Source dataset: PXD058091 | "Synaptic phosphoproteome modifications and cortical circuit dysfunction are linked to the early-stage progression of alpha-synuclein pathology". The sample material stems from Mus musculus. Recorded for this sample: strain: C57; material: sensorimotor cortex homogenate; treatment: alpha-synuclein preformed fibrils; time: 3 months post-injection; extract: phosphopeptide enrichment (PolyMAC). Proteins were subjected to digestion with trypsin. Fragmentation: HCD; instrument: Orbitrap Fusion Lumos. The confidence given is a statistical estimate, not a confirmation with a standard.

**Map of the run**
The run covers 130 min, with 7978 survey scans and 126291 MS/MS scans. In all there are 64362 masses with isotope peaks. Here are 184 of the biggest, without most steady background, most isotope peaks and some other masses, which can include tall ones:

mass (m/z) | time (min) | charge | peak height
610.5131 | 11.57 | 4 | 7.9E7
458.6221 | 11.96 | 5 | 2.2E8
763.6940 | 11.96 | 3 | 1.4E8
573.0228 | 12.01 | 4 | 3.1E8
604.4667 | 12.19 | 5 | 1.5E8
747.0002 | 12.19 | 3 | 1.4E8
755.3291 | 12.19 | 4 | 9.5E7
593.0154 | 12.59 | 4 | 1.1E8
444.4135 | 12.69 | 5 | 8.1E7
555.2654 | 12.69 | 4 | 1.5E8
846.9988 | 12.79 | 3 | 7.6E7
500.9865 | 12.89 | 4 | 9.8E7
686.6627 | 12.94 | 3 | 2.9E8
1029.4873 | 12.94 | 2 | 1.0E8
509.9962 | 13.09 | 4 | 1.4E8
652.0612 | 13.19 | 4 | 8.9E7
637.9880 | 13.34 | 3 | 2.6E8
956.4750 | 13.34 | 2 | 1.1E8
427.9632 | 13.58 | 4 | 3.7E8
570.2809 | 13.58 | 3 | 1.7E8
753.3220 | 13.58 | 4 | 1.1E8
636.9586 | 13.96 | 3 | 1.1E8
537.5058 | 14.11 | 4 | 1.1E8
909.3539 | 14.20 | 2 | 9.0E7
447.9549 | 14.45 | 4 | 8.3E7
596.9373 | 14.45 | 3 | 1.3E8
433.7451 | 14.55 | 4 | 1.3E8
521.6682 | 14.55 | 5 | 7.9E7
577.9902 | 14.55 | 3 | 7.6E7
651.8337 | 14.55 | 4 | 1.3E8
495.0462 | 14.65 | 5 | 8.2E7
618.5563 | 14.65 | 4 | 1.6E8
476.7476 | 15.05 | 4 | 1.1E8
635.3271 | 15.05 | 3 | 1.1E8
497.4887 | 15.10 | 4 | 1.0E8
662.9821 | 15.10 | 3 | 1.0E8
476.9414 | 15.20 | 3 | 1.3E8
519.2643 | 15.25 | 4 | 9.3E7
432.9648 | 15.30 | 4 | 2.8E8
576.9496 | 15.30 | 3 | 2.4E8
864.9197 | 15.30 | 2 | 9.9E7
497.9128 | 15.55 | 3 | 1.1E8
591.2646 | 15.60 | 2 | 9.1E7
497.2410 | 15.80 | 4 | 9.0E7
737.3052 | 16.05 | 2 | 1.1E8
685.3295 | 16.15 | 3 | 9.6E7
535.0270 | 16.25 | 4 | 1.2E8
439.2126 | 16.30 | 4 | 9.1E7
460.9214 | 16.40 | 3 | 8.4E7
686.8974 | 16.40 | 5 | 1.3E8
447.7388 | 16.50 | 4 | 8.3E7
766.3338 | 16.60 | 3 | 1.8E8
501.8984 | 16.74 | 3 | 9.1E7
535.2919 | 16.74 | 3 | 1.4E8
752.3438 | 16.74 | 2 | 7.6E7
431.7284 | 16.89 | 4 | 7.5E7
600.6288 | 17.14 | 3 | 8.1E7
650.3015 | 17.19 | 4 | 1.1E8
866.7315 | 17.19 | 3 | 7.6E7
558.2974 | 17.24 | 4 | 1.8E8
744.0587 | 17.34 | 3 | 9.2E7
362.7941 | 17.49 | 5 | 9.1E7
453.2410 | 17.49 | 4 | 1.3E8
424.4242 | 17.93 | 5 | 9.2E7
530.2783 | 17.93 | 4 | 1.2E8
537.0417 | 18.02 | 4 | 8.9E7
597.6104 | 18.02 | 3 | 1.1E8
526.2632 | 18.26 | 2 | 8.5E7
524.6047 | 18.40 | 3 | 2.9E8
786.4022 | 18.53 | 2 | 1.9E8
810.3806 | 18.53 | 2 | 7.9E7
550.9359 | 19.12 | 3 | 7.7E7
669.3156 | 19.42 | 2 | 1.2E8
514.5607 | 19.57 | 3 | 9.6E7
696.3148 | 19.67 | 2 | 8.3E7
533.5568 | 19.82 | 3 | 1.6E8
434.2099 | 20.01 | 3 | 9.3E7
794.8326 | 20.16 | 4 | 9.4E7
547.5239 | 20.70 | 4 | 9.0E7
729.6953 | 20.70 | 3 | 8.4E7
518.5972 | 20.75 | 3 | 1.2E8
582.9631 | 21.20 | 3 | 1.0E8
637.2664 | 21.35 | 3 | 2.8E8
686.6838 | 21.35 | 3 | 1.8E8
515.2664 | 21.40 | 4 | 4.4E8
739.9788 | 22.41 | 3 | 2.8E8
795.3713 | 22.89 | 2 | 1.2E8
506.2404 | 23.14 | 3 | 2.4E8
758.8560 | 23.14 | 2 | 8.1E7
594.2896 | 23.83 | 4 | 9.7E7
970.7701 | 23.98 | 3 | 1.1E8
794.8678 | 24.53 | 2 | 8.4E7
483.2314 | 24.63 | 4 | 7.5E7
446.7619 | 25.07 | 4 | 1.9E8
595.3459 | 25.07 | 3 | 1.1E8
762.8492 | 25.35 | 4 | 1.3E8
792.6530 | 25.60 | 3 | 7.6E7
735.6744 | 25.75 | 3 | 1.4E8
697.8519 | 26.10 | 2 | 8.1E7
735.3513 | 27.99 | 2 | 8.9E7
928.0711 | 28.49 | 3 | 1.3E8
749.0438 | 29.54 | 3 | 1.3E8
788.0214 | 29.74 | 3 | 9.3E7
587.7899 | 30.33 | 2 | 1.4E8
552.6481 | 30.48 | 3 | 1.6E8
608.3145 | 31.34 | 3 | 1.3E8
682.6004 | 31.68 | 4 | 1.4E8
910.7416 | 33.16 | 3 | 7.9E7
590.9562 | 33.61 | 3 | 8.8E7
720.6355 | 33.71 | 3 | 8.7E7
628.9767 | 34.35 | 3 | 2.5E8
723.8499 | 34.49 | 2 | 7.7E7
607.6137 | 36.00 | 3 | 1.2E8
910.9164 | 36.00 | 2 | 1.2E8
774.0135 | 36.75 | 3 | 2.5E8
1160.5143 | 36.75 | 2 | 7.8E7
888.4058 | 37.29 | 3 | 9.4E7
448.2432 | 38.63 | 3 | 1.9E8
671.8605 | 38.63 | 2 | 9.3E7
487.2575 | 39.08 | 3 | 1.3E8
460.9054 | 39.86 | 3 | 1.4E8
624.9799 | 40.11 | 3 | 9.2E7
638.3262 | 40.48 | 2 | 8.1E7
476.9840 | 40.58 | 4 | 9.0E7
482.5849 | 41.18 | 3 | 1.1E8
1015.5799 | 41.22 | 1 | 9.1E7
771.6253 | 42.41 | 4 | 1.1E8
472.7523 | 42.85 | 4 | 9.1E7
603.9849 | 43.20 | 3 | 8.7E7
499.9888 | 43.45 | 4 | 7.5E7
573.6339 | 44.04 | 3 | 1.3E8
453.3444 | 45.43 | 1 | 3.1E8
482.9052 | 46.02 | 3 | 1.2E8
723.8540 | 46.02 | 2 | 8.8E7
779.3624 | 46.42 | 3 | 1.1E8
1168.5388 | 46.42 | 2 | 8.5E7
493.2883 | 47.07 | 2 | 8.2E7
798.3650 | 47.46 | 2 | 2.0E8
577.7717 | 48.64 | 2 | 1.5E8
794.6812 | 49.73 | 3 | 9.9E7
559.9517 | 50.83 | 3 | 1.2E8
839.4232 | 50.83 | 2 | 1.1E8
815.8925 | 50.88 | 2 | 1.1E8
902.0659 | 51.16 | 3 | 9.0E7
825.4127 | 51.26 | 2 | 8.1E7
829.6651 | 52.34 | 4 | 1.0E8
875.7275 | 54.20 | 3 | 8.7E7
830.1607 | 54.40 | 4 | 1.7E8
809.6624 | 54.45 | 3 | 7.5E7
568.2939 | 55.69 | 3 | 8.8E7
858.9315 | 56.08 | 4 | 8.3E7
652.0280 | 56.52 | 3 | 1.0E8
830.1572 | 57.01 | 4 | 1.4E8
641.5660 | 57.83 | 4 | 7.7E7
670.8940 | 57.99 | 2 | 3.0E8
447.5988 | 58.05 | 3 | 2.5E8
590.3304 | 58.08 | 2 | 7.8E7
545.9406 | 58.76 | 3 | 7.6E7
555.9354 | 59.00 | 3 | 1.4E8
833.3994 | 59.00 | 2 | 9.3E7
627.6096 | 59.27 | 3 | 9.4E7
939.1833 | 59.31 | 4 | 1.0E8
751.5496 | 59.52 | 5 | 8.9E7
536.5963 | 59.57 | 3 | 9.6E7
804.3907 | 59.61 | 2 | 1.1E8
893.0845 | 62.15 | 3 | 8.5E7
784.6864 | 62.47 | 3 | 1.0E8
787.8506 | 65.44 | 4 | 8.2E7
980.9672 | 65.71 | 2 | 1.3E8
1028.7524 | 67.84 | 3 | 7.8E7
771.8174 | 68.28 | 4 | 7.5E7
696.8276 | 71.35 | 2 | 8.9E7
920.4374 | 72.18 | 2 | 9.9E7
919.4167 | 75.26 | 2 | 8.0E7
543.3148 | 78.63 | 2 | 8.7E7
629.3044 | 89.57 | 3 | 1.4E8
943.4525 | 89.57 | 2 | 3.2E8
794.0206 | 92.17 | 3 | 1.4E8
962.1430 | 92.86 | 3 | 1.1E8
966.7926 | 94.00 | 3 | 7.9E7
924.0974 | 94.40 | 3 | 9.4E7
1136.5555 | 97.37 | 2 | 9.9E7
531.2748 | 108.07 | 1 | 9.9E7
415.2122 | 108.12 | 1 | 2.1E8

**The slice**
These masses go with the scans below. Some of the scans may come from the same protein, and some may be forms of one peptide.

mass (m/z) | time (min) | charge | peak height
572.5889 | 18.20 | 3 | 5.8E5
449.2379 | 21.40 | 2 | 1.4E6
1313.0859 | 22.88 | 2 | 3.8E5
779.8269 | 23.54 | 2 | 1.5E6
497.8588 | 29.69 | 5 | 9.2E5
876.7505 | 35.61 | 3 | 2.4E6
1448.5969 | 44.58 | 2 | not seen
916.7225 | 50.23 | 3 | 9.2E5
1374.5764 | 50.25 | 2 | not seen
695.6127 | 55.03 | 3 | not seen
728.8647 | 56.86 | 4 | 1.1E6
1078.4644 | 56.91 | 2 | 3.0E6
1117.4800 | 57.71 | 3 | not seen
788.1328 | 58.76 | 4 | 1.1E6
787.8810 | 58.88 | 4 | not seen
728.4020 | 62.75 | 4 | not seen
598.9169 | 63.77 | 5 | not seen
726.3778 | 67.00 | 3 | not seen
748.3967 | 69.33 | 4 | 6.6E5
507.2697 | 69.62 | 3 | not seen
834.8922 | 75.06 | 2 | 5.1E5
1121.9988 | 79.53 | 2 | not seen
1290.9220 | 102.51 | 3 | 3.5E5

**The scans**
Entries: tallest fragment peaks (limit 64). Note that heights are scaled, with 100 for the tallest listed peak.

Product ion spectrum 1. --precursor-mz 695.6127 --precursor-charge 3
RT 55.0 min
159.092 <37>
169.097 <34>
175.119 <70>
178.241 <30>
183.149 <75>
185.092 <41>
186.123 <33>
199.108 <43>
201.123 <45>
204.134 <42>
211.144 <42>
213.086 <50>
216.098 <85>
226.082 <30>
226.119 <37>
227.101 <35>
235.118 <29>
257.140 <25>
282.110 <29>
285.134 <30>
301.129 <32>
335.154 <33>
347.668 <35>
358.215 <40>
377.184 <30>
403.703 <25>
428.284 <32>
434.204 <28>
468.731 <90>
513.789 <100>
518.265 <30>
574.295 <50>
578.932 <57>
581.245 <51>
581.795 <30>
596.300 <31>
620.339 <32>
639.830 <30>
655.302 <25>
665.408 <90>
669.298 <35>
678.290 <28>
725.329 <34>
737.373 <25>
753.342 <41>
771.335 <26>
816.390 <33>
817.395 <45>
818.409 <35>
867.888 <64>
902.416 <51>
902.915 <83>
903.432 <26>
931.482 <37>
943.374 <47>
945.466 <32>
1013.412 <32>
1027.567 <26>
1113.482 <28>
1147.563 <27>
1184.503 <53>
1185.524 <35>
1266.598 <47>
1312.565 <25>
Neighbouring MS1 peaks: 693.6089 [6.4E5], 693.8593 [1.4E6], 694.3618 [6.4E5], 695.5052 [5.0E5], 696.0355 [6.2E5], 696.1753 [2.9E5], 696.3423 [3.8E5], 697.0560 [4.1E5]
Fragment ions: 204.134 (y2 +GK), 620.339 (y6), 945.466 (y9 +STH), 285.134 (b2 +HF), 186.123 (y2-H2O), 257.140 (a2)
Best candidate: HFGS[Phospho]S[Phospho]SETFSTHMTLAGK (unlikely, 10%) / HFGS[Phospho]SSET[Phospho]FSTHMTLAGK (unlikely, 10%) / HFGS[Phospho]SS[Phospho]ETFSTHMTLAGK (unlikely, 5%) / HFGSS[Phospho]S[Phospho]ETFSTHMTLAGK (unlikely, 5%) / something unlisted (likely, 70%)
Source protein: DmX-like protein 1 (Dmxl1, Q6PNC0), if the peptide is right

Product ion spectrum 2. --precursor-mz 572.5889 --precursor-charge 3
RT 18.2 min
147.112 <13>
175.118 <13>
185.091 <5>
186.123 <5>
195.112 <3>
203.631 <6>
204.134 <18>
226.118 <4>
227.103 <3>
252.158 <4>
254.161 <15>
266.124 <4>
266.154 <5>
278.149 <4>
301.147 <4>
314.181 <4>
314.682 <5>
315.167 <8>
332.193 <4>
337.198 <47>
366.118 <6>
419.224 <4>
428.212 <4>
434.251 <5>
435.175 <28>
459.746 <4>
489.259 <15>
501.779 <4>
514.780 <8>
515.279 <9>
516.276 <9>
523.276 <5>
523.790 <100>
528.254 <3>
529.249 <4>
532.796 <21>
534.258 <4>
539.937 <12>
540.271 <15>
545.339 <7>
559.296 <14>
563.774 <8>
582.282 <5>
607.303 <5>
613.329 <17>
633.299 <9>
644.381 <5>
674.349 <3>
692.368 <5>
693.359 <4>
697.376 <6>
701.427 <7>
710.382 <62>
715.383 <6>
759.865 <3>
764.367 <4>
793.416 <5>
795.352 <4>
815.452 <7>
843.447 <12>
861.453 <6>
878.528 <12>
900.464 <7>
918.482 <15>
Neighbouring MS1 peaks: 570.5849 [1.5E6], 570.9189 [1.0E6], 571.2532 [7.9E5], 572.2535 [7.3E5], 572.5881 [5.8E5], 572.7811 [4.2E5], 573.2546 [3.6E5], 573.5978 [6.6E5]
Fragment ions: 175.118 (y1 +R), 545.339 (y4 +EIK), 701.427 (y6 +GV), 861.453 (y7 +C[Carbamidomethyl]), 918.482 (y8 +G), 459.746 (y8²⁺), 843.447 (y7-H2O), 900.464 (y8-H2O), 607.303 (y11-H3PO4²⁺)
Best candidate: QTSSS[Phospho]PEGC[Carbamidomethyl]GVEIKR picked at isotope +1 (likely, 70%) / something unlisted (unlikely, 30%)
Source protein: DNA repair endonuclease XPF (Ercc4, Q9QZD4), if the peptide is right

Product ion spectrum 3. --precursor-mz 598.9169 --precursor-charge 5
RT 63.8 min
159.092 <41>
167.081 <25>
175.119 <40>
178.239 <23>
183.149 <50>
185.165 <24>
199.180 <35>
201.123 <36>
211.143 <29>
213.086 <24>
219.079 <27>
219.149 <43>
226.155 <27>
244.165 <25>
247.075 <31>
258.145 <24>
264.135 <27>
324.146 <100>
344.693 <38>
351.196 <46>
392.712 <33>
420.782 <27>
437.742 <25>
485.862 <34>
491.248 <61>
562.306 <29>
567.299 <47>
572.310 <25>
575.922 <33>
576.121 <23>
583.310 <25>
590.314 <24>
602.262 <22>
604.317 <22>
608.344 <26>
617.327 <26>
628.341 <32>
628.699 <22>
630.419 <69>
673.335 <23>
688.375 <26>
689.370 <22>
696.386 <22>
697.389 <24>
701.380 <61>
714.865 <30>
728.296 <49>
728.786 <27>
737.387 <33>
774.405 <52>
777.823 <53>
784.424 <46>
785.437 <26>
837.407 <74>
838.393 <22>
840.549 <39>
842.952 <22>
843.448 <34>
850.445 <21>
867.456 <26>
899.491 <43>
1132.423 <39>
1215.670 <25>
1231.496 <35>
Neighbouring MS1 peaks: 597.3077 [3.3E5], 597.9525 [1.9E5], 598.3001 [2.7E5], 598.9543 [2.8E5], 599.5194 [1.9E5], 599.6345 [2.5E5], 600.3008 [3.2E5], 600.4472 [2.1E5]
Fragment ions: 491.248 (y4), 701.380 (y6 +PI), 351.196 (y6²⁺), 226.155 (b2 +KP), 688.375 (b6), 344.693 (b6²⁺), 437.742 (b8²⁺ +VS), 1215.670 (b11 +IVE), 608.344 (b11²⁺), 842.952 (b15²⁺), 562.306 (b15³⁺), 899.491 (b16²⁺ +I), 258.145 (y2-NH3), 784.424 (y7-H3PO4), 392.712 (y7-H3PO4²⁺), 583.310 (int(PKDEI)), 843.448 (b15²⁺ isotope)
Best candidate: KPLPDHVSIVEPKDEILPTT[Phospho]PISEQK (probable, 85%) / something unlisted (unlikely, 15%)
Source protein: Small ribosomal subunit protein uS3 (Rps3, P62908)

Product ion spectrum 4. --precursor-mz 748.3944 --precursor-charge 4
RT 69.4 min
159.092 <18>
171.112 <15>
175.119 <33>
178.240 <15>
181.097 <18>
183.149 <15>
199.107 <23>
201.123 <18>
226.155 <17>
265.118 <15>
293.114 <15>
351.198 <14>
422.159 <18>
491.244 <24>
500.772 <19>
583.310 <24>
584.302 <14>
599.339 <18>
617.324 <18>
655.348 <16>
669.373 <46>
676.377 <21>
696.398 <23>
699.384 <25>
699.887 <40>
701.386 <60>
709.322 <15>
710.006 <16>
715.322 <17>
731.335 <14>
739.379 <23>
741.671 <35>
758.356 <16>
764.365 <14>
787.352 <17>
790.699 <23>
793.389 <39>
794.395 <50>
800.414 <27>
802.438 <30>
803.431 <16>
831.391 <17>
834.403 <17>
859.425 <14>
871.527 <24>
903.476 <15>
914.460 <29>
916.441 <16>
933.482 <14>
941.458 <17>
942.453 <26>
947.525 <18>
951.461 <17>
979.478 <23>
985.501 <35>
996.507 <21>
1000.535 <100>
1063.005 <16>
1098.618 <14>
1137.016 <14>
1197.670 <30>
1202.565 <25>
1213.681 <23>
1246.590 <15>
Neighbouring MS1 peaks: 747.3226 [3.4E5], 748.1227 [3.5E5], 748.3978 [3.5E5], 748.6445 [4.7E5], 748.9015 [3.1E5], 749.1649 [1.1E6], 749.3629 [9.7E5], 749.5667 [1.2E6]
The same neutral mass as scan 3, in a different charge state, but 6 min later. A modification may sit on another residue here, which would move the fragments between the two sites. Shared peaks include scan 3's b2, y4, y6 and y6²⁺.
Fragment ions: 491.244 (y4), 701.386 (y6 +PI), 351.198 (y6²⁺), 802.438 (y7 +T), 903.476 (y8 +T), 1000.535 (y9 +P), 500.772 (y9²⁺), 226.155 (b2 +KP), 669.373 (y12-H2O²⁺), 1197.670 (b11-H3PO4), 599.339 (b11-H3PO4²⁺), 583.310 (int(PKDEI)), 696.398 (int(PKDEIL))
Best candidate: KPLPDHVS[Phospho]IVEPKDEILPTTPISEQK (probable, 90%)
Source protein: Small ribosomal subunit protein uS3 (Rps3, P62908)

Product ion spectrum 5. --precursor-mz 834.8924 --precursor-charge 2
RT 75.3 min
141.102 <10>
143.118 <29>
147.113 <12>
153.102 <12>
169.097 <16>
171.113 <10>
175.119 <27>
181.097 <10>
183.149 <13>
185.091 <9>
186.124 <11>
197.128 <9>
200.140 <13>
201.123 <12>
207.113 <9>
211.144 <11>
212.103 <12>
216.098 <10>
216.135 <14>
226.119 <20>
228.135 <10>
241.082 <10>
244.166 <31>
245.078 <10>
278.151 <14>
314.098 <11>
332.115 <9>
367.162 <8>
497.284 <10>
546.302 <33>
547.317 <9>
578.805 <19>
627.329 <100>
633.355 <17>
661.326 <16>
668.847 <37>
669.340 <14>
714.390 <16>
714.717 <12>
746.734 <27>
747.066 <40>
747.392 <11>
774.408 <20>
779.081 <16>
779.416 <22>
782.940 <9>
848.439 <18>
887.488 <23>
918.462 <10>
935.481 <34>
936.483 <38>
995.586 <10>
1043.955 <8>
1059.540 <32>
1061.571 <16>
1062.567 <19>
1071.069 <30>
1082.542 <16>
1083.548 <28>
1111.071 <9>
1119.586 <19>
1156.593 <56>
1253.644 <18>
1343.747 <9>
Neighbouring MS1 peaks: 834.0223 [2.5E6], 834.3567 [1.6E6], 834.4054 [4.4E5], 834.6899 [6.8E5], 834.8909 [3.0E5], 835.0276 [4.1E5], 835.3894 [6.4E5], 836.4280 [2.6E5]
Fragment ions: 175.119 (y1 +R), 546.302 (y6), 661.326 (y7 +D), 774.408 (y8 +L), 887.488 (y9 +L), 1059.540 (y11 +GD), 1156.593 (y12 +P), 578.805 (y12²⁺), 1253.644 (y13 +P), 627.329 (y13²⁺), 668.847 (y14-H3PO4²⁺), 207.113 (a2), 228.135 (int(GGL)), 367.162 (int(PPGD))
Best candidate: FST[Phospho]PPGDLLDGGLSGR (likely, 80%) / FS[Phospho]TPPGDLLDGGLSGR (unlikely, 5%)
Source protein: B-cell lymphoma/leukemia 11B (Bcl11b, Q99PV8)

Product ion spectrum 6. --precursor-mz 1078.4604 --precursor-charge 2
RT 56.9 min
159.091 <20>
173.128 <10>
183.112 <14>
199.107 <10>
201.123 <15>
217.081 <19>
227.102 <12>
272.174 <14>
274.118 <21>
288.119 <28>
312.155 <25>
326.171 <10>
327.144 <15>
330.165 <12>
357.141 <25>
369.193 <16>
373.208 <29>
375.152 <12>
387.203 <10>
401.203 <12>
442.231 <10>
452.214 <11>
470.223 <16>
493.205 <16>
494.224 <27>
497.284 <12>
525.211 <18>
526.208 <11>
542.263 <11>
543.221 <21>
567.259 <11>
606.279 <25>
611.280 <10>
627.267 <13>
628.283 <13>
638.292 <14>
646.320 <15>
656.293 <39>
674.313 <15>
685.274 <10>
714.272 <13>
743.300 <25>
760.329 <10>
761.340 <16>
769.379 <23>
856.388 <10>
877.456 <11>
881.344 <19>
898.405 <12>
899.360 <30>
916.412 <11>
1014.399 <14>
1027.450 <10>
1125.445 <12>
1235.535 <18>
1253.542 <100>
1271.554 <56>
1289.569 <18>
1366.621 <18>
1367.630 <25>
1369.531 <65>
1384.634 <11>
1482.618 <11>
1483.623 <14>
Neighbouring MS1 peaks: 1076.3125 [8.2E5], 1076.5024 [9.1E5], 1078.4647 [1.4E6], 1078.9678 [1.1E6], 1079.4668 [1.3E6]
Fragment ions: 373.208 (y3 +PEK), 714.272 (y6 +SSS[Phospho]), 1014.399 (y8 +HY), 1369.531 (y11 +PEE), 685.274 (y11²⁺), 1482.618 (y12 +L), 201.123 (b2 +IS), 330.165 (b3 +E), 401.203 (b4 +A), 674.313 (b6 +SW), 442.231 (y4-H3PO4), 916.412 (y8-H3PO4), 1271.554 (y11-H3PO4), 1384.634 (y12-H3PO4), 183.112 (b2-H2O), 312.155 (b3-H2O), 470.223 (b5-H2O), 769.379 (b7-H2O), 173.128 (a2), 646.320 (a6), 288.119 (int(SEA)), 369.193 (int(SWL-H2O)), 375.152 (int(SEAS)), 387.203 (int(SWL)), 493.205 (int(PEEH)), 743.300 (int(PEEHYS)), 159.091 (W immonium), 1483.623 (y12 isotope)
Best candidate: ISEASWLPEEHYSSS[Phospho]PEK (likely, 75%) / ISEASWLPEEHYSS[Phospho]SPEK (unlikely, 10%) / ISEASWLPEEHYS[Phospho]SSPEK (unlikely, 5%)
Source protein: DmX-like protein 1 (Dmxl1, Q6PNC0)

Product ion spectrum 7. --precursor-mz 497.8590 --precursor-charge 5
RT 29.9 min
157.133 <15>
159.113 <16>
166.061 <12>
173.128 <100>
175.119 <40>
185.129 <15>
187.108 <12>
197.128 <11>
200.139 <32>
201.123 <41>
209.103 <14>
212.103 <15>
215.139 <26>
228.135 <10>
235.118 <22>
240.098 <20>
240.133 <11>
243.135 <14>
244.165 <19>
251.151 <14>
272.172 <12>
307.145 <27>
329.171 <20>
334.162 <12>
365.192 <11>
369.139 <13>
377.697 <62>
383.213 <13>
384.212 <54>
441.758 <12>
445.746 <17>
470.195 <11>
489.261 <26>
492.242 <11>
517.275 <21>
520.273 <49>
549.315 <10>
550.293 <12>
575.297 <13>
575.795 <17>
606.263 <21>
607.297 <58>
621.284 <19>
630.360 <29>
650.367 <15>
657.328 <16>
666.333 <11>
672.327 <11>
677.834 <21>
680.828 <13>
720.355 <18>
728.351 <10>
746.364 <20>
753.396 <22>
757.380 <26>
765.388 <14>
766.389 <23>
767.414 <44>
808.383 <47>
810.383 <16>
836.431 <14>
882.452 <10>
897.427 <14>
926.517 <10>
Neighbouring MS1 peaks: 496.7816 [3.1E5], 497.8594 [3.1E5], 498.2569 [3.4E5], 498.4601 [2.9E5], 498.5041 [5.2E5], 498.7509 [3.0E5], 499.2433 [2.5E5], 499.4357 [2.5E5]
Fragment ions: 175.119 (y1 +R), 383.213 (y3 +AH), 520.273 (y4 +H), 657.328 (y5 +H), 329.171 (y5²⁺), 377.697 (y6²⁺ +P), 897.427 (y15²⁺), 201.123 (b2 +SL), 728.351 (y12-NH3²⁺), 173.128 (a2), 244.165 (a3), 606.263 (int(PHQQD))
Best candidate: SLALVAHTGYLPHQQDPHHAHR (probable, 90%)
Source protein: DmX-like protein 1 (Dmxl1, Q6PNC0)

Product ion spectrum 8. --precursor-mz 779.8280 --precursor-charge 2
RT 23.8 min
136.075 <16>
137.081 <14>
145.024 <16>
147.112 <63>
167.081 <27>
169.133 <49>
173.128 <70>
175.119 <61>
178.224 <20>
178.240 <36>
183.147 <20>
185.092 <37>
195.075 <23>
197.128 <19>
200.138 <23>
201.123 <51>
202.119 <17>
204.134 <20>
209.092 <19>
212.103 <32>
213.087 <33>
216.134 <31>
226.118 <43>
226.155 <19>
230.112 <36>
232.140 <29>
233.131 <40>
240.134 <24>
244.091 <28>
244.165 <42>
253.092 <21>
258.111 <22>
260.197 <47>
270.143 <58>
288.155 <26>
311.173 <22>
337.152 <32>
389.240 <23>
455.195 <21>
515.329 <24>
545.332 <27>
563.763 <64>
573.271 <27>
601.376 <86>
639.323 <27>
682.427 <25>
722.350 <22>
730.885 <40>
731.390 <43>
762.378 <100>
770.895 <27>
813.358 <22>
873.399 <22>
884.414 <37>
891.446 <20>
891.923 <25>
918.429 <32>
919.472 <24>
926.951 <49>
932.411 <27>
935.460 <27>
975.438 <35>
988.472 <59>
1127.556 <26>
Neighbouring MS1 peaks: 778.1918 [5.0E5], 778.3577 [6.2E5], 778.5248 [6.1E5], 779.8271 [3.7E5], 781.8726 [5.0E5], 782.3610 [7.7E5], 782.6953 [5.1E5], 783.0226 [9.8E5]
Fragment ions: 147.112 (y1 +K), 260.197 (y2 +I), 389.240 (y3 +E), 545.332 (y5 +GV), 762.378 (y7 +GC[Carbamidomethyl]), 988.472 (y9 +PE), 230.112 (b2 +QT), 873.399 (y8-H2O), 212.103 (b2-H2O), 213.087 (b2-NH3), 202.119 (a2)
Best candidate: QTSSS[Phospho]PEGC[Carbamidomethyl]GVEIK (possible, 60%) / QTSS[Phospho]SPEGC[Carbamidomethyl]GVEIK (unlikely, 20%) / QTS[Phospho]SSPEGC[Carbamidomethyl]GVEIK (unlikely, 20%)
Source protein: DNA repair endonuclease XPF (Ercc4, Q9QZD4)

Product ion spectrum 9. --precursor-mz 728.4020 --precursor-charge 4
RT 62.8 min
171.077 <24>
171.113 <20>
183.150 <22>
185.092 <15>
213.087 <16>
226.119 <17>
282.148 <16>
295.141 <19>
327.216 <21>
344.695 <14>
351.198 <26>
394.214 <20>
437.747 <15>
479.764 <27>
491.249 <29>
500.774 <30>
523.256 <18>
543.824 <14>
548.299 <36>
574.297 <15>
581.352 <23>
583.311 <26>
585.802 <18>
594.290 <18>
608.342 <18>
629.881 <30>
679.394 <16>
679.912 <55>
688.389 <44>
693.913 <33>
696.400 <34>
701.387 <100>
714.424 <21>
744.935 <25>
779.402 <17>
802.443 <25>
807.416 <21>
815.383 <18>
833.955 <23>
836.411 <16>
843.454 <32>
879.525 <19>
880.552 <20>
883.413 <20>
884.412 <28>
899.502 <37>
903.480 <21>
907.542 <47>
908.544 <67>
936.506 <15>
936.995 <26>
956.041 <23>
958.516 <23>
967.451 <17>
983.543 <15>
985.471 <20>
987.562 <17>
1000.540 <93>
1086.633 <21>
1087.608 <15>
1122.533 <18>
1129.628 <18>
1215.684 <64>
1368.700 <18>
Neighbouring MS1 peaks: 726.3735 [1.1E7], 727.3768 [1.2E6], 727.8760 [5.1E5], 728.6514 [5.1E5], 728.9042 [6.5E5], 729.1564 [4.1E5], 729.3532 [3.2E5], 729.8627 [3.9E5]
Relative to scan 3, the neutral mass is about 79.97 Da lighter. Shared peaks include that scan's b6²⁺, b8²⁺, b11, b11²⁺, b16²⁺, y4, y6 and y6²⁺.
Fragment ions: 491.249 (y4), 701.387 (y6 +PI), 351.198 (y6²⁺), 802.443 (y7 +T), 903.480 (y8 +T), 1000.540 (y9 +P), 500.774 (y9²⁺), 688.389 (b6), 344.695 (b6²⁺), 437.747 (b8²⁺ +VS), 987.562 (b9 +I), 1086.633 (b10 +V), 543.824 (b10²⁺), 1215.684 (b11 +E), 608.342 (b11²⁺), 899.502 (b16²⁺), 956.041 (b17²⁺ +L), 833.955 (b15-H2O²⁺), 583.311 (int(PKDEI)), 696.400 (int(PKDEIL))
Best candidate: KPLPDHVSIVEPKDEILPTTPISEQK (probable, 90%)
Source protein: Small ribosomal subunit protein uS3 (Rps3, P62908)

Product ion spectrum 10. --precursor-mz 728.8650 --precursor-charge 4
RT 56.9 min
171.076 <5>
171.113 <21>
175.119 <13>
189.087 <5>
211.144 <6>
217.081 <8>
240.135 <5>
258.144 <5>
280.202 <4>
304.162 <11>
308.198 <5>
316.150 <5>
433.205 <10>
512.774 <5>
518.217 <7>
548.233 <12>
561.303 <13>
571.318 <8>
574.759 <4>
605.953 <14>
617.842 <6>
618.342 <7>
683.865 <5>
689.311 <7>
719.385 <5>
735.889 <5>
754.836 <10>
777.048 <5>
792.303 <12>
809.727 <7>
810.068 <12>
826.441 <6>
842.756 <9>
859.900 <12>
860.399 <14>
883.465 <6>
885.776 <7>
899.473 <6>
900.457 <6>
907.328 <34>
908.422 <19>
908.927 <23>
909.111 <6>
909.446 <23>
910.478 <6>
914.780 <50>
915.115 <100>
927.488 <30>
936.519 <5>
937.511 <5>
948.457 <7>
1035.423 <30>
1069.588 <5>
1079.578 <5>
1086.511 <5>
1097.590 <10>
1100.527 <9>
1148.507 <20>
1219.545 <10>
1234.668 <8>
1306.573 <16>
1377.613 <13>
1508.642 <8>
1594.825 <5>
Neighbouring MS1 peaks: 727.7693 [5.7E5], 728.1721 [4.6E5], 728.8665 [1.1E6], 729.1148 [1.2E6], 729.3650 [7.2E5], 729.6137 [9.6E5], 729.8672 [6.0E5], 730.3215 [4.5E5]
Fragment ions: 175.119 (y1 +R), 304.162 (y2 +E), 433.205 (y3 +E), 548.233 (y4 +D), 792.303 (y6 +ED), 907.328 (y7 +D), 1035.423 (y8 +K), 518.217 (y8²⁺), 1148.507 (y9 +I), 574.759 (y9²⁺), 1219.545 (y10 +A), 1306.573 (y11 +S), 1377.613 (y12 +A), 689.311 (y12²⁺), 1508.642 (y13 +M), 754.836 (y13²⁺), 859.900 (y15²⁺ +PI), 908.422 (y16²⁺ +P), 605.953 (y16³⁺), 1086.511 (y20²⁺), 809.727 (y22³⁺ +VR), 842.756 (y23³⁺ +V), 885.776 (y24³⁺ +E), 914.780 (y25³⁺ +S), 171.113 (b2 +AV), 258.144 (b3 +S), 1097.590 (b11), 240.135 (b3-H2O), 1079.578 (b11-H2O), 171.076 (int(ST-H2O)), 189.087 (int(ST)), 211.144 (int(PI)), 217.081 (int(SE)), 308.198 (int(PPI)), 316.150 (int(VSE)), 810.068 (y22³⁺ isotope), 860.399 (y15²⁺ isotope), 908.927 (y16²⁺ isotope), 915.115 (y25³⁺ isotope)
Best candidate: AVSEVVRPASTPPIMASAIKDEDDEER (confident, 99%)
Source protein: SRC kinase signaling inhibitor 1 (Srcin1, Q9QWI6)

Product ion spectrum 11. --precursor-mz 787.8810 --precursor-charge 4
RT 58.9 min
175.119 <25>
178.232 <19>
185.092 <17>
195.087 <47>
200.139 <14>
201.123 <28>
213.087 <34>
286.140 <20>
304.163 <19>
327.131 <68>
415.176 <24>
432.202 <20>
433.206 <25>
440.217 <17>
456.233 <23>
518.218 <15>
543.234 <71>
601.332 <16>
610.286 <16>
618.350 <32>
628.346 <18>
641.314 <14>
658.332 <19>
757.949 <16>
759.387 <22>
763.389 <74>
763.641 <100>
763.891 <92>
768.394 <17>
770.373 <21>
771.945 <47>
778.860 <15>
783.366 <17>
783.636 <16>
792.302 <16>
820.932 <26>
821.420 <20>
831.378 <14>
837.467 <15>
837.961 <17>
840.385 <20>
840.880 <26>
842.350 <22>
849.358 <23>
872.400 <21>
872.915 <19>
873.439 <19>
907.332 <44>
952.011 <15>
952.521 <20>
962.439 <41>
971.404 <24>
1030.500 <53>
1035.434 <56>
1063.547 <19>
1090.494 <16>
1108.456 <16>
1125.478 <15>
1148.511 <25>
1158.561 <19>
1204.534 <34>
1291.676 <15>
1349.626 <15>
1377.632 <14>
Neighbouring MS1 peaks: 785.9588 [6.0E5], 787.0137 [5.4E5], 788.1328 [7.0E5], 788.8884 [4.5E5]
Relative to scan 10, this peptide measures about 236.06 Da heavier. Recurring here: that scan's y2, y3, y6, y7, y8, y8²⁺, y9 and y12.
Fragment ions: 175.119 (y1 +R), 304.163 (y2 +E), 433.206 (y3 +E), 792.302 (y6 +EDD), 907.332 (y7 +D), 1035.434 (y8 +K), 518.218 (y8²⁺), 1148.511 (y9 +I), 610.286 (y10²⁺ +A), 1377.632 (y12 +AS), 820.932 (b15²⁺), 618.350 (b12-H3PO4²⁺), 658.332 (b12-H2O²⁺), 771.945 (b15-H3PO4²⁺), 837.467 (b16-H3PO4²⁺), 952.011 (b19-H3PO4²⁺), 763.389 (prec-H3PO4⁴⁺), 783.636 (prec-NH3⁴⁺), 286.140 (int(STP)), 763.641 (prec-H3PO4⁴⁺ isotope), 763.891 (prec-H3PO4⁴⁺ 2nd isotope), 837.961 (b16-H3PO4²⁺ isotope), 952.521 (b19-H3PO4²⁺ isotope)
Best candidate: RAVS[Phospho]EVVRPASTPPIMASAIKDEDDEER (possible, 60%) / RAVSEVVRPAST[Phospho]PPIMASAIKDEDDEER (unlikely, 20%) / RAVSEVVRPAS[Phospho]TPPIMASAIKDEDDEER (unlikely, 10%)
Source protein: SRC kinase signaling inhibitor 1 (Srcin1, Q9QWI6)

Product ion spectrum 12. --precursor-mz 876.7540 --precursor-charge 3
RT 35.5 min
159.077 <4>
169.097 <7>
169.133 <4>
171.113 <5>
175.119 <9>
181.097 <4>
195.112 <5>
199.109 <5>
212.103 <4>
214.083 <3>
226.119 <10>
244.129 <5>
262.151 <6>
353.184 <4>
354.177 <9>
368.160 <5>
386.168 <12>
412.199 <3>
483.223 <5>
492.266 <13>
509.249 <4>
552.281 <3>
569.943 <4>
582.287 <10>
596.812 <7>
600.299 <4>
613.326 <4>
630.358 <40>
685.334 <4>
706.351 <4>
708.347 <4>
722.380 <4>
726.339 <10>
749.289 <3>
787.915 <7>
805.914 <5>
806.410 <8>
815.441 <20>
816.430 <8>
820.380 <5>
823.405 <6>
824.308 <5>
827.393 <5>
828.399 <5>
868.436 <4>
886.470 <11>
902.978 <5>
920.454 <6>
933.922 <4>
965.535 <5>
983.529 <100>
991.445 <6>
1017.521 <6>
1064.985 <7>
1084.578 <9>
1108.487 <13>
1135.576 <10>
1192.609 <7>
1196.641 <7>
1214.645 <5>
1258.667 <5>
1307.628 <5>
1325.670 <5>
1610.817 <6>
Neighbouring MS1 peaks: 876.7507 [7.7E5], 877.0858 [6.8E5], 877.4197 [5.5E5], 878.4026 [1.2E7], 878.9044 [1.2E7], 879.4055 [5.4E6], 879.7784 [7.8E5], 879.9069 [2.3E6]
Fragment ions: 175.119 (y1 +R), 262.151 (y2 +S), 630.358 (y6), 815.441 (y8 +GQ), 886.470 (y9 +A), 983.529 (y10 +P), 492.266 (y10²⁺), 1084.578 (y11 +T), 1610.817 (y17), 805.914 (y17²⁺), 902.978 (y19²⁺ +PP), 824.308 (b9), 613.326 (y6-NH3), 965.535 (y10-H2O), 214.083 (b3-H2O), 386.168 (b5-H3PO4), 483.223 (b6-H3PO4), 582.287 (b7-H3PO4), 749.289 (b8-H2O), 726.339 (b9-H3PO4), 823.405 (b10-H3PO4), 920.454 (b11-H3PO4), 159.077 (int(SA)), 169.097 (int(PA)), 171.113 (int(AV)), 181.097 (int(TP-H2O)), 195.112 (int(PP)), 199.109 (int(TP)), 226.119 (int(QP)), 244.129 (int(VSG)), 353.184 (int(PPSA)), 354.177 (int(PAGQ)), 552.281 (int(PAGQPT)), 806.410 (y17²⁺ isotope)
Best candidate: SSGAT[Phospho]PVSGPPPPSASSTPAGQPTAVSR (possible, 45%) / S[Phospho]SGATPVSGPPPPSASSTPAGQPTAVSR (unlikely, 25%) / SSGATPVS[Phospho]GPPPPSASSTPAGQPTAVSR (unlikely, 10%) / SS[Phospho]GATPVSGPPPPSASSTPAGQPTAVSR (unlikely, 10%)
Source protein: SRC kinase signaling inhibitor 1 (Srcin1, Q9QWI6)

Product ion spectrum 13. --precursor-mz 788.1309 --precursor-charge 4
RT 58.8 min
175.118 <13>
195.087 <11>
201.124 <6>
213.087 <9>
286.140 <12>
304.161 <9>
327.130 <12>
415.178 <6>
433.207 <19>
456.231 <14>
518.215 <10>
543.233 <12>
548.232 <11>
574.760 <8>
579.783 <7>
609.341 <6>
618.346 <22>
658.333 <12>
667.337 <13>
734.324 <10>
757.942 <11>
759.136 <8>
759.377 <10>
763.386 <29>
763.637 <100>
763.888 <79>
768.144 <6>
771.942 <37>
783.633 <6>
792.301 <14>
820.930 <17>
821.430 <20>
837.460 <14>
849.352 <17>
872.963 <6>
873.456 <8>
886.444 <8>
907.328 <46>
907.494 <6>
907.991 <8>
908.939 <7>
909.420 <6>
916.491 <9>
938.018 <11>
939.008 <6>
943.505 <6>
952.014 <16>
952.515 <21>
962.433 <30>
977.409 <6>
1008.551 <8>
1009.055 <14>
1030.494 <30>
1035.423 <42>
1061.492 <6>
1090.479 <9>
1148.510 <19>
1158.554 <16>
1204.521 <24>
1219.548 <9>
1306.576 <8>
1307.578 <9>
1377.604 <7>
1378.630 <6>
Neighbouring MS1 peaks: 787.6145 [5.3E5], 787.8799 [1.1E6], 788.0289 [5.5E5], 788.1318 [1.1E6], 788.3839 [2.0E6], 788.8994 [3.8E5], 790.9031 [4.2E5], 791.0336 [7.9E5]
Fragment ions: 175.118 (y1 +R), 304.161 (y2 +E), 433.207 (y3 +E), 548.232 (y4 +D), 792.301 (y6 +ED), 907.328 (y7 +D), 1035.423 (y8 +K), 518.215 (y8²⁺), 1148.510 (y9 +I), 574.760 (y9²⁺), 1219.548 (y10 +A), 1306.576 (y11 +S), 1377.604 (y12 +A), 667.337 (b12²⁺), 820.930 (b15²⁺ +PPI), 886.444 (b16²⁺ +M), 618.346 (b12-H3PO4²⁺), 658.333 (b12-H2O²⁺), 771.942 (b15-H3PO4²⁺), 837.460 (b16-H3PO4²⁺), 916.491 (b18-H3PO4²⁺), 952.014 (b19-H3PO4²⁺), 1008.551 (b20-H3PO4²⁺), 763.386 (prec-H3PO4⁴⁺), 783.633 (prec-NH3⁴⁺), 286.140 (int(STP)), 763.637 (prec-H3PO4⁴⁺ isotope), 763.888 (prec-H3PO4⁴⁺ 2nd isotope), 821.430 (b15²⁺ isotope), 952.515 (b19-H3PO4²⁺ isotope), 1009.055 (b20-H3PO4²⁺ isotope), 1307.578 (y11 isotope)
Best candidate: RAVS[Phospho]EVVRPASTPPIMASAIKDEDDEER picked at isotope +1 (possible, 50%) / RAVSEVVRPAST[Phospho]PPIMASAIKDEDDEER picked at isotope +1 (unlikely, 30%) / RAVSEVVRPAS[Phospho]TPPIMASAIKDEDDEER picked at isotope +1 (unlikely, 10%)
Source protein: SRC kinase signaling inhibitor 1 (Srcin1, Q9QWI6)

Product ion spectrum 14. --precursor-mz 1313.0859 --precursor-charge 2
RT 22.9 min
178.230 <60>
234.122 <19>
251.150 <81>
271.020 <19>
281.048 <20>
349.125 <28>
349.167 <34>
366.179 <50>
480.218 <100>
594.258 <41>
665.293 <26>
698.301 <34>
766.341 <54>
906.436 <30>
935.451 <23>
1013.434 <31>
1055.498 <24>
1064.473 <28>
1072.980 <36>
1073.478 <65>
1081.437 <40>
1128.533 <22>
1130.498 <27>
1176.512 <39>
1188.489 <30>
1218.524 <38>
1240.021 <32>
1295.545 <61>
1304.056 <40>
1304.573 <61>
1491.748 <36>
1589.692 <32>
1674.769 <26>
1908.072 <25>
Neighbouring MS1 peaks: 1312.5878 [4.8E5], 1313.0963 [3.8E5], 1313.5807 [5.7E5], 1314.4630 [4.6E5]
Fragment ions: 349.167 (y3 +SDK), 594.258 (y5 +NM), 665.293 (y6 +A), 766.341 (y7 +T), 1081.437 (y10 +EAD), 1218.524 (y11 +H), 1589.692 (y14 +NKE), 251.150 (b2 +LH), 366.179 (b3 +D), 480.218 (b4 +N), 906.436 (b8), 1072.980 (b19²⁺), 1064.473 (b19-NH3²⁺), 1304.056 (prec-NH3²⁺), 1073.478 (b19²⁺ isotope)
Best candidate: LHDNPLTDENKEHEADTANMSDK picked at isotope +1 (probable, 90%) / LHDN[Deamidated]PLTDENKEHEADTANMSDK (unlikely, 10%)
Source protein: N-alpha-acetyltransferase 15, NatA auxiliary subunit (Naa15, Q80UM3)

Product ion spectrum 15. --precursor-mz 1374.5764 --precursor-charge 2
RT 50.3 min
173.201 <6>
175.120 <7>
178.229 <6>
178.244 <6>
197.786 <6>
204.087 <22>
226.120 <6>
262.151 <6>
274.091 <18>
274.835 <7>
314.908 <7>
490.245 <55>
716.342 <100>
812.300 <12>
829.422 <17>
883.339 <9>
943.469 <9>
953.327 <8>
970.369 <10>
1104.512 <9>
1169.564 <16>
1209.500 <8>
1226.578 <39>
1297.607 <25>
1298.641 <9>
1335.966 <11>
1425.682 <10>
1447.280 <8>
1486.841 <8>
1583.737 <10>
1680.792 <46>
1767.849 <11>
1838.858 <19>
Fragment ions: 175.120 (y1 +R), 262.151 (y2 +S), 490.245 (y4 +PM), 716.342 (y6 +PE), 829.422 (y7 +I), 943.469 (y8 +N), 1169.564 (y10 +PE), 1226.578 (y11 +G), 1297.607 (y12 +A), 1425.682 (y13 +Q), 1583.737 (y15 +SA), 1680.792 (y16 +P), 1767.849 (y17 +S), 1838.858 (y18 +A), 812.300 (b8-H3PO4), 883.339 (b9-H3PO4), 970.369 (b10-H3PO4), 226.120 (int(AGP))
Best candidate: DGEQS[Phospho]PSEASPSAQAGPENIPEPMSR (probable, 90%) / DGEQSPS[Phospho]EASPSAQAGPENIPEPMSR (unlikely, 5%)
Source protein: Trafficking protein particle complex subunit 12 (Trappc12, Q8K2L8)

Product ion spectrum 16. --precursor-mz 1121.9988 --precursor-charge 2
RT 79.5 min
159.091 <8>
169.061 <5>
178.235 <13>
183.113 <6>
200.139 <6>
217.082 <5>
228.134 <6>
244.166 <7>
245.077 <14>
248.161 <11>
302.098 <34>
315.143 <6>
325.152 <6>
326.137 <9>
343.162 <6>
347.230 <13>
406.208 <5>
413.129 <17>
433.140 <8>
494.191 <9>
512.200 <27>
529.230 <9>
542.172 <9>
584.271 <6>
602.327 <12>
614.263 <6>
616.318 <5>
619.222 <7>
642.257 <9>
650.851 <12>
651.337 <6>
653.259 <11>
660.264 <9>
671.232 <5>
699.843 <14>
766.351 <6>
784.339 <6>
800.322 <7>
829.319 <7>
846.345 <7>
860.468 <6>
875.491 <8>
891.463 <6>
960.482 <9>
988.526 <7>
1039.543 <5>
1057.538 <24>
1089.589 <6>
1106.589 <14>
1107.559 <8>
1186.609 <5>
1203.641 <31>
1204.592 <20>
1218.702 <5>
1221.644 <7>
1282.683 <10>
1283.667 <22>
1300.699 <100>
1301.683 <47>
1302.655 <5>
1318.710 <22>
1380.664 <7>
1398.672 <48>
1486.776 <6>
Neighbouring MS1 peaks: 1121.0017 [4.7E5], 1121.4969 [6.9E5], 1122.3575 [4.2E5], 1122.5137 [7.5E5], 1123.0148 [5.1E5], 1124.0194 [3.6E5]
Fragment ions: 244.166 (y2 +PK), 653.259 (y5 +NQS[Phospho]), 766.351 (y6 +L), 1204.592 (y10), 1398.672 (y12 +PP), 699.843 (y12²⁺), 326.137 (b3 +[Gln->pyro-Glu]-QVD), 512.200 (b5 +EG), 1106.589 (y10-H3PO4), 1203.641 (y11-H3PO4), 602.327 (y11-H3PO4²⁺), 1300.699 (y12-H3PO4), 1380.664 (y12-H2O), 650.851 (y12-H3PO4²⁺), 1486.776 (y13-H3PO4), 494.191 (b5-H2O), 183.113 (a2), 200.139 (int(NL-CO)), 217.082 (int(DE-CO)), 228.134 (int(NL)), 245.077 (int(DE)), 302.098 (int(DEG)), 406.208 (int(PPPN)), 159.091 (W immonium)
Best candidate: [Gln->pyro-Glu]-QVDEGM[Oxidation]WPPPNNLLNQS[Phospho]PK (confident, 99%)
Source protein: SRC kinase signaling inhibitor 1 (Srcin1, Q9QWI6)

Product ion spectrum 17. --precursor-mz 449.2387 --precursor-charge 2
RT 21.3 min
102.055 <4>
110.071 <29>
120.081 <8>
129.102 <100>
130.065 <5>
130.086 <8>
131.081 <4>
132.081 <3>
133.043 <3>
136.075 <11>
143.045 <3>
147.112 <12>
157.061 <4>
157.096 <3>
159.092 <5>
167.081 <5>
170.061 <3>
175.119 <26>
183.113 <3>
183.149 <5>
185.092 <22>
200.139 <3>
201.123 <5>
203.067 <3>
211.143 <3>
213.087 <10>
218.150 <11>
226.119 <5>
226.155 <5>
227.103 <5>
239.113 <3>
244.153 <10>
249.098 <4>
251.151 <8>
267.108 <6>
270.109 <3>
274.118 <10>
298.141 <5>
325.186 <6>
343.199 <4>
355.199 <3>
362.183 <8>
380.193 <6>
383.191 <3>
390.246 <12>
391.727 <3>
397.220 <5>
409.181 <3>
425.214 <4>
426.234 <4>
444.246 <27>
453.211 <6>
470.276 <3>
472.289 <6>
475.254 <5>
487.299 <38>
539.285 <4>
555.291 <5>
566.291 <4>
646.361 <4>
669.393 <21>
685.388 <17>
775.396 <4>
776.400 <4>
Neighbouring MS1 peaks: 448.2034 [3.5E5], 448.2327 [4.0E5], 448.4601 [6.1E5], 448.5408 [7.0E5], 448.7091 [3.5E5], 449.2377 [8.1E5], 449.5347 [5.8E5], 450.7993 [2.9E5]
Fragment ions: 147.112 (y1 +K), 475.254 (y4 +NVD), 685.388 (y6 +PL), 343.199 (y6²⁺), 391.727 (y7²⁺ +P), 213.087 (b2 +DP), 129.102 (y1-H2O), 130.086 (y1-NH3), 185.092 (a2)
Best candidate: DPPLNVDK (probable, 90%)
Source protein: Ras-related protein M-Ras (Mras, O08989)

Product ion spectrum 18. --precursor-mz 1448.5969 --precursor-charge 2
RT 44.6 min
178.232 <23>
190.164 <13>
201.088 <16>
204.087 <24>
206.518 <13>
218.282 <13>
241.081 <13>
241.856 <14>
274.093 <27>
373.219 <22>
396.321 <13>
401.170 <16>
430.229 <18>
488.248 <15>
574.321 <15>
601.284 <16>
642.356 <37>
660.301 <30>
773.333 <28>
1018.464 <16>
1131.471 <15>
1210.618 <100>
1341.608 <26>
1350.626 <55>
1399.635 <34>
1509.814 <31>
Fragment ions: 373.219 (y3 +TPR), 488.248 (y4 +D), 660.301 (y6 +GD), 601.284 (b6), 1131.471 (y11-H3PO4)
Best candidate: LPSSTDKEVVDT[Phospho]LSNGS[Phospho]ETDGDDTPR picked at isotope +1 (unlikely, 10%) / LPSSTDKEVVDTLS[Phospho]NGS[Phospho]ETDGDDTPR picked at isotope +1 (unlikely, 10%) / LPSSTDKEVVDT[Phospho]LSNGSET[Phospho]DGDDTPR picked at isotope +1 (unlikely, 10%) / LPSSTDKEVVDTLS[Phospho]NGSET[Phospho]DGDDTPR picked at isotope +1 (unlikely, 10%) / something unlisted (possible, 60%)
Source protein: Trafficking protein particle complex subunit 12 (Trappc12, Q8K2L8), if the peptide is right

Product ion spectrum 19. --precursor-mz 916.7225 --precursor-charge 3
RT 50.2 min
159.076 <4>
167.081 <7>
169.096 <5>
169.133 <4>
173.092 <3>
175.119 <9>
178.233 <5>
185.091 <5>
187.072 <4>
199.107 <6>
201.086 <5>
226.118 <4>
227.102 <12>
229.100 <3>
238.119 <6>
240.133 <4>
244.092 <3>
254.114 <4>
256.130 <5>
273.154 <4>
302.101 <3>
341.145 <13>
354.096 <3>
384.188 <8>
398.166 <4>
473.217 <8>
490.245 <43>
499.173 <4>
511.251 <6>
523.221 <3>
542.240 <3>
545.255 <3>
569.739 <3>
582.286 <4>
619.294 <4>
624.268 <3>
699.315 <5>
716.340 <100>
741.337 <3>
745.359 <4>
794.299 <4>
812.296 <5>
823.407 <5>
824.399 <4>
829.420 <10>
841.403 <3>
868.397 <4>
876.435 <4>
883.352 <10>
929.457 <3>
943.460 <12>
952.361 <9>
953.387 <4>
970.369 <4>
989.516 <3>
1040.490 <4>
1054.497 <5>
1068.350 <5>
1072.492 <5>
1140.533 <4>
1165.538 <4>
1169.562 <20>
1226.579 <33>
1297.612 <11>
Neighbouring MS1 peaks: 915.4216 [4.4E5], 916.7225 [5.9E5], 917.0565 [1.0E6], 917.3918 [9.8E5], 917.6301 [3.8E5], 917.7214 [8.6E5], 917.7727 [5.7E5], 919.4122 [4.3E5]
The same neutral mass as scan 15, in a different charge state and at about the same time. Shared peaks include that scan's y1, y4, y6, y7, y8, y10, y11 and y12.
Fragment ions: 175.119 (y1 +R), 490.245 (y4 +PMS), 619.294 (y5 +E), 716.340 (y6 +P), 829.420 (y7 +I), 943.460 (y8 +N), 1072.492 (y9 +E), 1169.562 (y10 +P), 1226.579 (y11 +G), 1297.612 (y12 +A), 302.101 (b3 +DGE), 1068.350 (b10), 473.217 (y4-NH3), 699.315 (y6-NH3), 1054.497 (y9-H2O), 499.173 (b5-H3PO4), 812.296 (b8-H3PO4), 883.352 (b9-H3PO4), 970.369 (b10-H3PO4), 159.076 (int(AS)), 167.081 (int(PS-H2O)), 173.092 (int(EA-CO)), 185.091 (int(PS)), 187.072 (int(GE)), 199.107 (int(PE-CO)), 201.086 (int(EA)), 226.118 (int(AGP)), 227.102 (int(PE)), 229.100 (int(PM)), 238.119 (int(ASP-H2O)), 244.092 (int(EN)), 256.130 (int(ASP)), 341.145 (int(PEN)), 384.188 (int(PSAQ)), 398.166 (int(GPEN))
Best candidate: DGEQS[Phospho]PSEASPSAQAGPENIPEPMSR (probable, 85%) / DGEQSPS[Phospho]EASPSAQAGPENIPEPMSR (unlikely, 5%) / DGEQSPSEAS[Phospho]PSAQAGPENIPEPMSR (unlikely, 5%)
Source protein: Trafficking protein particle complex subunit 12 (Trappc12, Q8K2L8)

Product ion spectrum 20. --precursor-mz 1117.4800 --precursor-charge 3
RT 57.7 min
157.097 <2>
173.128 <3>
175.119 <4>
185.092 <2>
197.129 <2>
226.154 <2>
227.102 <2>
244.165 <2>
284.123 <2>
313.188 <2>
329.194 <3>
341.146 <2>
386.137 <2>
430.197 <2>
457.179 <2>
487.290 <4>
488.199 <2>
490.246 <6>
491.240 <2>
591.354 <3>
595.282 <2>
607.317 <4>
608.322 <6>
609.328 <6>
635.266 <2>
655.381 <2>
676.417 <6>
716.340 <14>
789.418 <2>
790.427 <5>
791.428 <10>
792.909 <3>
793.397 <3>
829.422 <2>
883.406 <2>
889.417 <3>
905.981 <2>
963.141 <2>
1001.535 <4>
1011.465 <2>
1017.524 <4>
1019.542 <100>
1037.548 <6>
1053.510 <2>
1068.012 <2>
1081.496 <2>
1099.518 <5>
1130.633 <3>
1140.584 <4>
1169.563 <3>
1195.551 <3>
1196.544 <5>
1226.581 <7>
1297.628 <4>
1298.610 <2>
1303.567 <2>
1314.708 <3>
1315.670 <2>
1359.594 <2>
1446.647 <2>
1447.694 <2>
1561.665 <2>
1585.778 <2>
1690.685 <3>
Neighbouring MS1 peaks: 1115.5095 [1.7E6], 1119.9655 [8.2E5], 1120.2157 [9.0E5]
Fragment ions: 175.119 (y1 +R), 490.246 (y4 +PMS), 716.340 (y6 +PE), 829.422 (y7 +I), 1169.563 (y10 +PEN), 1226.581 (y11 +G), 1297.628 (y12 +A), 1303.567 (b12), 386.137 (b3-H2O), 457.179 (b4-H2O)
Best candidate: [Acetyl]-METAKDGEQSPSEAS[Phospho]PSAQAGPENIPEPMSR (possible, 45%) / [Acetyl]-METAKDGEQS[Phospho]PSEASPSAQAGPENIPEPMSR (unlikely, 20%) / [Acetyl]-METAKDGEQSPSEASPS[Phospho]AQAGPENIPEPMSR (unlikely, 15%) / something unlisted (unlikely, 20%)
Source protein: Trafficking protein particle complex subunit 12 (Trappc12, Q8K2L8)

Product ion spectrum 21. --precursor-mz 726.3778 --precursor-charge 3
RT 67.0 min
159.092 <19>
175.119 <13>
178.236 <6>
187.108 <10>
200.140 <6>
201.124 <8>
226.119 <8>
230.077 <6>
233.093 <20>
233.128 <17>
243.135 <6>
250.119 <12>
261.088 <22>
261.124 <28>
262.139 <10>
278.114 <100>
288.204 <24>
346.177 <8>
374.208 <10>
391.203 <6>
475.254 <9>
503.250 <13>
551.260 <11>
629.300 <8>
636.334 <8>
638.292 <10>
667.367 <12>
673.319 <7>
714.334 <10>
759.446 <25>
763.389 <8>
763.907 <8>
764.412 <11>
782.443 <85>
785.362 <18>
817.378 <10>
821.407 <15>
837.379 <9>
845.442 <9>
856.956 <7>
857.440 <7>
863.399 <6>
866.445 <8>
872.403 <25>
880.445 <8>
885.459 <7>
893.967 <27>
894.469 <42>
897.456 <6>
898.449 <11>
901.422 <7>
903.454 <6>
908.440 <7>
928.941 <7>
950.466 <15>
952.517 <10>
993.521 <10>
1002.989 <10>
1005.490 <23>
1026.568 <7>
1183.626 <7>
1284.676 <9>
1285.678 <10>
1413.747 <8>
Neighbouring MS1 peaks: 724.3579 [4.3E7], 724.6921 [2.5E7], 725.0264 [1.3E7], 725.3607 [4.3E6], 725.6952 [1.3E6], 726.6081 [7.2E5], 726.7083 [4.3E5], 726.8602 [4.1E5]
Fragment ions: 262.139 (y2 +DK), 475.254 (y4 +NV), 782.443 (y7 +PPL), 897.456 (y8 +D), 1183.626 (y11 +SAK), 1284.676 (y12 +T), 1413.747 (y13 +E), 763.907 (y14²⁺ +I), 845.442 (y15²⁺ +Y), 893.967 (y16²⁺ +P), 278.114 (b2 +YN), 391.203 (b3 +I), 764.412 (b6 +PYI), 667.367 (y6-H2O), 880.445 (y8-NH3), 885.459 (y16-NH3²⁺), 261.088 (b2-NH3), 250.119 (a2), 374.208 (int(IPY)), 503.250 (int(PYIE)), 636.334 (int(PPLNVD)), 894.469 (y16²⁺ isotope), 1285.678 (y12 isotope)
Best candidate: YNIPYIETSAKDPPLNVDK (confident, 99%)
Source protein: Ras-related protein M-Ras (Mras, O08989)

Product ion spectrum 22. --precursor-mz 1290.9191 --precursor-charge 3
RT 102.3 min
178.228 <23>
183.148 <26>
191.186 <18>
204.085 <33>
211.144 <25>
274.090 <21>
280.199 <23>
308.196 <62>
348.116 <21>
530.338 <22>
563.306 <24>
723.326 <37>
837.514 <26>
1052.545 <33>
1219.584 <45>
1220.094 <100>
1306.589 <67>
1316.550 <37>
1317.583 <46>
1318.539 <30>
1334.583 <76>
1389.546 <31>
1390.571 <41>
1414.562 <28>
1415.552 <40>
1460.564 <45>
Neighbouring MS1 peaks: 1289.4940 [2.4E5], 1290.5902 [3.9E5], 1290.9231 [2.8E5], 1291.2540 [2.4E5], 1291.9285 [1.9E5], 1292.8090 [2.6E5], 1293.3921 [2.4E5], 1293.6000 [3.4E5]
Fragment ions: 563.306 (y5), 723.326 (y6 +C[Carbamidomethyl]), 1389.546 (y12), 1460.564 (y13 +A), 1219.584 (y22²⁺), 1334.583 (b12-H3PO4), 1414.562 (b12-H2O), 1415.552 (b12-NH3), 308.196 (int(PPL)), 1220.094 (y22²⁺ isotope)
Best candidate: ADS[Phospho]RDYTEIDSVPPLPLYALLAADDDSYC[Carbamidomethyl]SSLEK picked at isotope +1 (unlikely, 20%) / ADSRDYTEIDS[Phospho]VPPLPLYALLAADDDSYC[Carbamidomethyl]SSLEK picked at isotope +1 (unlikely, 20%) / ADSRDYT[Phospho]EIDSVPPLPLYALLAADDDSYC[Carbamidomethyl]SSLEK picked at isotope +1 (unlikely, 15%) / something unlisted (possible, 45%)
Source protein: DmX-like protein 1 (Dmxl1, Q6PNC0), if the peptide is right

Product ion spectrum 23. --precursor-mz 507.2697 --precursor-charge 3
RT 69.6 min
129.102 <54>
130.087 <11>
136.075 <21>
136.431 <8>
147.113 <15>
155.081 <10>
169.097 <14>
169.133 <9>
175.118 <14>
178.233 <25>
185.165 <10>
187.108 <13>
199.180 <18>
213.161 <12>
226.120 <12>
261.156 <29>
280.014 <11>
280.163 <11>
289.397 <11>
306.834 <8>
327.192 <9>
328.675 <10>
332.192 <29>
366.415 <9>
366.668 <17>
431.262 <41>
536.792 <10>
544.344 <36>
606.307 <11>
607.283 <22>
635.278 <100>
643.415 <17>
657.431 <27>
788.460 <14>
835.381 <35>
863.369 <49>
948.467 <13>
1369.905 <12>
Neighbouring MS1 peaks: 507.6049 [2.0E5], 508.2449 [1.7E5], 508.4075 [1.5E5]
Fragment ions: 147.113 (y1 +K), 261.156 (y2 +N), 332.192 (y3 +A), 431.262 (y4 +V), 544.344 (y5 +L), 657.431 (y6 +I), 635.278 (b5), 366.668 (b6²⁺ +P), 863.369 (b7 +M), 129.102 (y1-H2O), 130.087 (y1-NH3), 607.283 (a5), 185.165 (int(LV-CO)), 213.161 (int(LV))
Best candidate: DRESFPMILVANK (confident, 99%)
Source protein: Ras-related protein M-Ras (Mras, O08989)

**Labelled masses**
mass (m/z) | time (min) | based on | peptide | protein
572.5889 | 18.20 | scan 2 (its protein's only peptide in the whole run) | QTSSS[Phospho]PEGC[Carbamidomethyl]GVEIKR picked at isotope +1 (uncertain) | Ercc4, if the peptide is right (rests on one peptide)
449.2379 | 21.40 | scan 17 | DPPLNVDK | Mras
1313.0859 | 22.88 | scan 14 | LHDNPLTDENKEHEADTANMSDK picked at isotope +1 | Naa15
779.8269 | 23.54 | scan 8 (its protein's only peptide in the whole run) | QTSSS[Phospho]PEGC[Carbamidomethyl]GVEIK (site uncertain) | Ercc4 (rests on one peptide)
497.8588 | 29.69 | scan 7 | SLALVAHTGYLPHQQDPHHAHR | Dmxl1
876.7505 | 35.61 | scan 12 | SSGAT[Phospho]PVSGPPPPSASSTPAGQPTAVSR (site uncertain) | Srcin1
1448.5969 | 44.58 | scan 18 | LPSSTDKEVVDT[Phospho]LSNGS[Phospho]ETDGDDTPR picked at isotope +1 (only a guess) | Trappc12, if the peptide is right
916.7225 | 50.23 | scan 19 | DGEQS[Phospho]PSEASPSAQAGPENIPEPMSR (site uncertain) | Trappc12
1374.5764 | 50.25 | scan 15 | DGEQS[Phospho]PSEASPSAQAGPENIPEPMSR (site uncertain) | Trappc12
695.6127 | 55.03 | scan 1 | HFGS[Phospho]S[Phospho]SETFSTHMTLAGK (only a guess) | Dmxl1, if the peptide is right
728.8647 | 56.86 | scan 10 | AVSEVVRPASTPPIMASAIKDEDDEER | Srcin1
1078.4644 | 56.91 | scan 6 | ISEASWLPEEHYSSS[Phospho]PEK (site uncertain) | Dmxl1
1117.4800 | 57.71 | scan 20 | [Acetyl]-METAKDGEQSPSEAS[Phospho]PSAQAGPENIPEPMSR (site uncertain) | Trappc12
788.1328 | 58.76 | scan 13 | RAVS[Phospho]EVVRPASTPPIMASAIKDEDDEER picked at isotope +1 (site uncertain) | Srcin1
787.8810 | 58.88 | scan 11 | RAVS[Phospho]EVVRPASTPPIMASAIKDEDDEER (site uncertain) | Srcin1
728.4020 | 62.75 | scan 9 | KPLPDHVSIVEPKDEILPTTPISEQK | Rps3
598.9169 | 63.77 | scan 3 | KPLPDHVSIVEPKDEILPTT[Phospho]PISEQK | Rps3
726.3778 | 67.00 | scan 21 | YNIPYIETSAKDPPLNVDK | Mras
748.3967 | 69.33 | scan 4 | KPLPDHVS[Phospho]IVEPKDEILPTTPISEQK | Rps3
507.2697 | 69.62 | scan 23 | DRESFPMILVANK | Mras
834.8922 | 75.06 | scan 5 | FST[Phospho]PPGDLLDGGLSGR (site uncertain) | Bcl11b
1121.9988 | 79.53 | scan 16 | [Gln->pyro-Glu]-QVDEGM[Oxidation]WPPPNNLLNQS[Phospho]PK | Srcin1
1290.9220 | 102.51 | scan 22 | ADS[Phospho]RDYTEIDSVPPLPLYALLAADDDSYC[Carbamidomethyl]SSLEK picked at isotope +1 (only a guess) | Dmxl1, if the peptide is right

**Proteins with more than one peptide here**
- Scans 6 and 7: 2 peptides of DmX-like protein 1 (Dmxl1, Q6PNC0). These scans cover residues 322-343 and 902-919 of its 3013 residues. Scans 1 and 22 may belong here too.
- Scans 10, 11, 12, 13 and 16: 4 peptides of SRC kinase signaling inhibitor 1 (Srcin1, Q9QWI6). These scans cover residues 687-714, 895-913 and 1124-1151 of its 1250 residues.
- Scans 15, 19 and 20: 2 peptides of Trafficking protein particle complex subunit 12 (Trappc12, Q8K2L8). These scans cover residues 1-31 of its 797 residues. Scan 18 may belong here too.
- Scans 17, 21 and 23: 3 peptides of Ras-related protein M-Ras (Mras, O08989). These scans cover residues 115-127 and 148-166 of its 208 residues.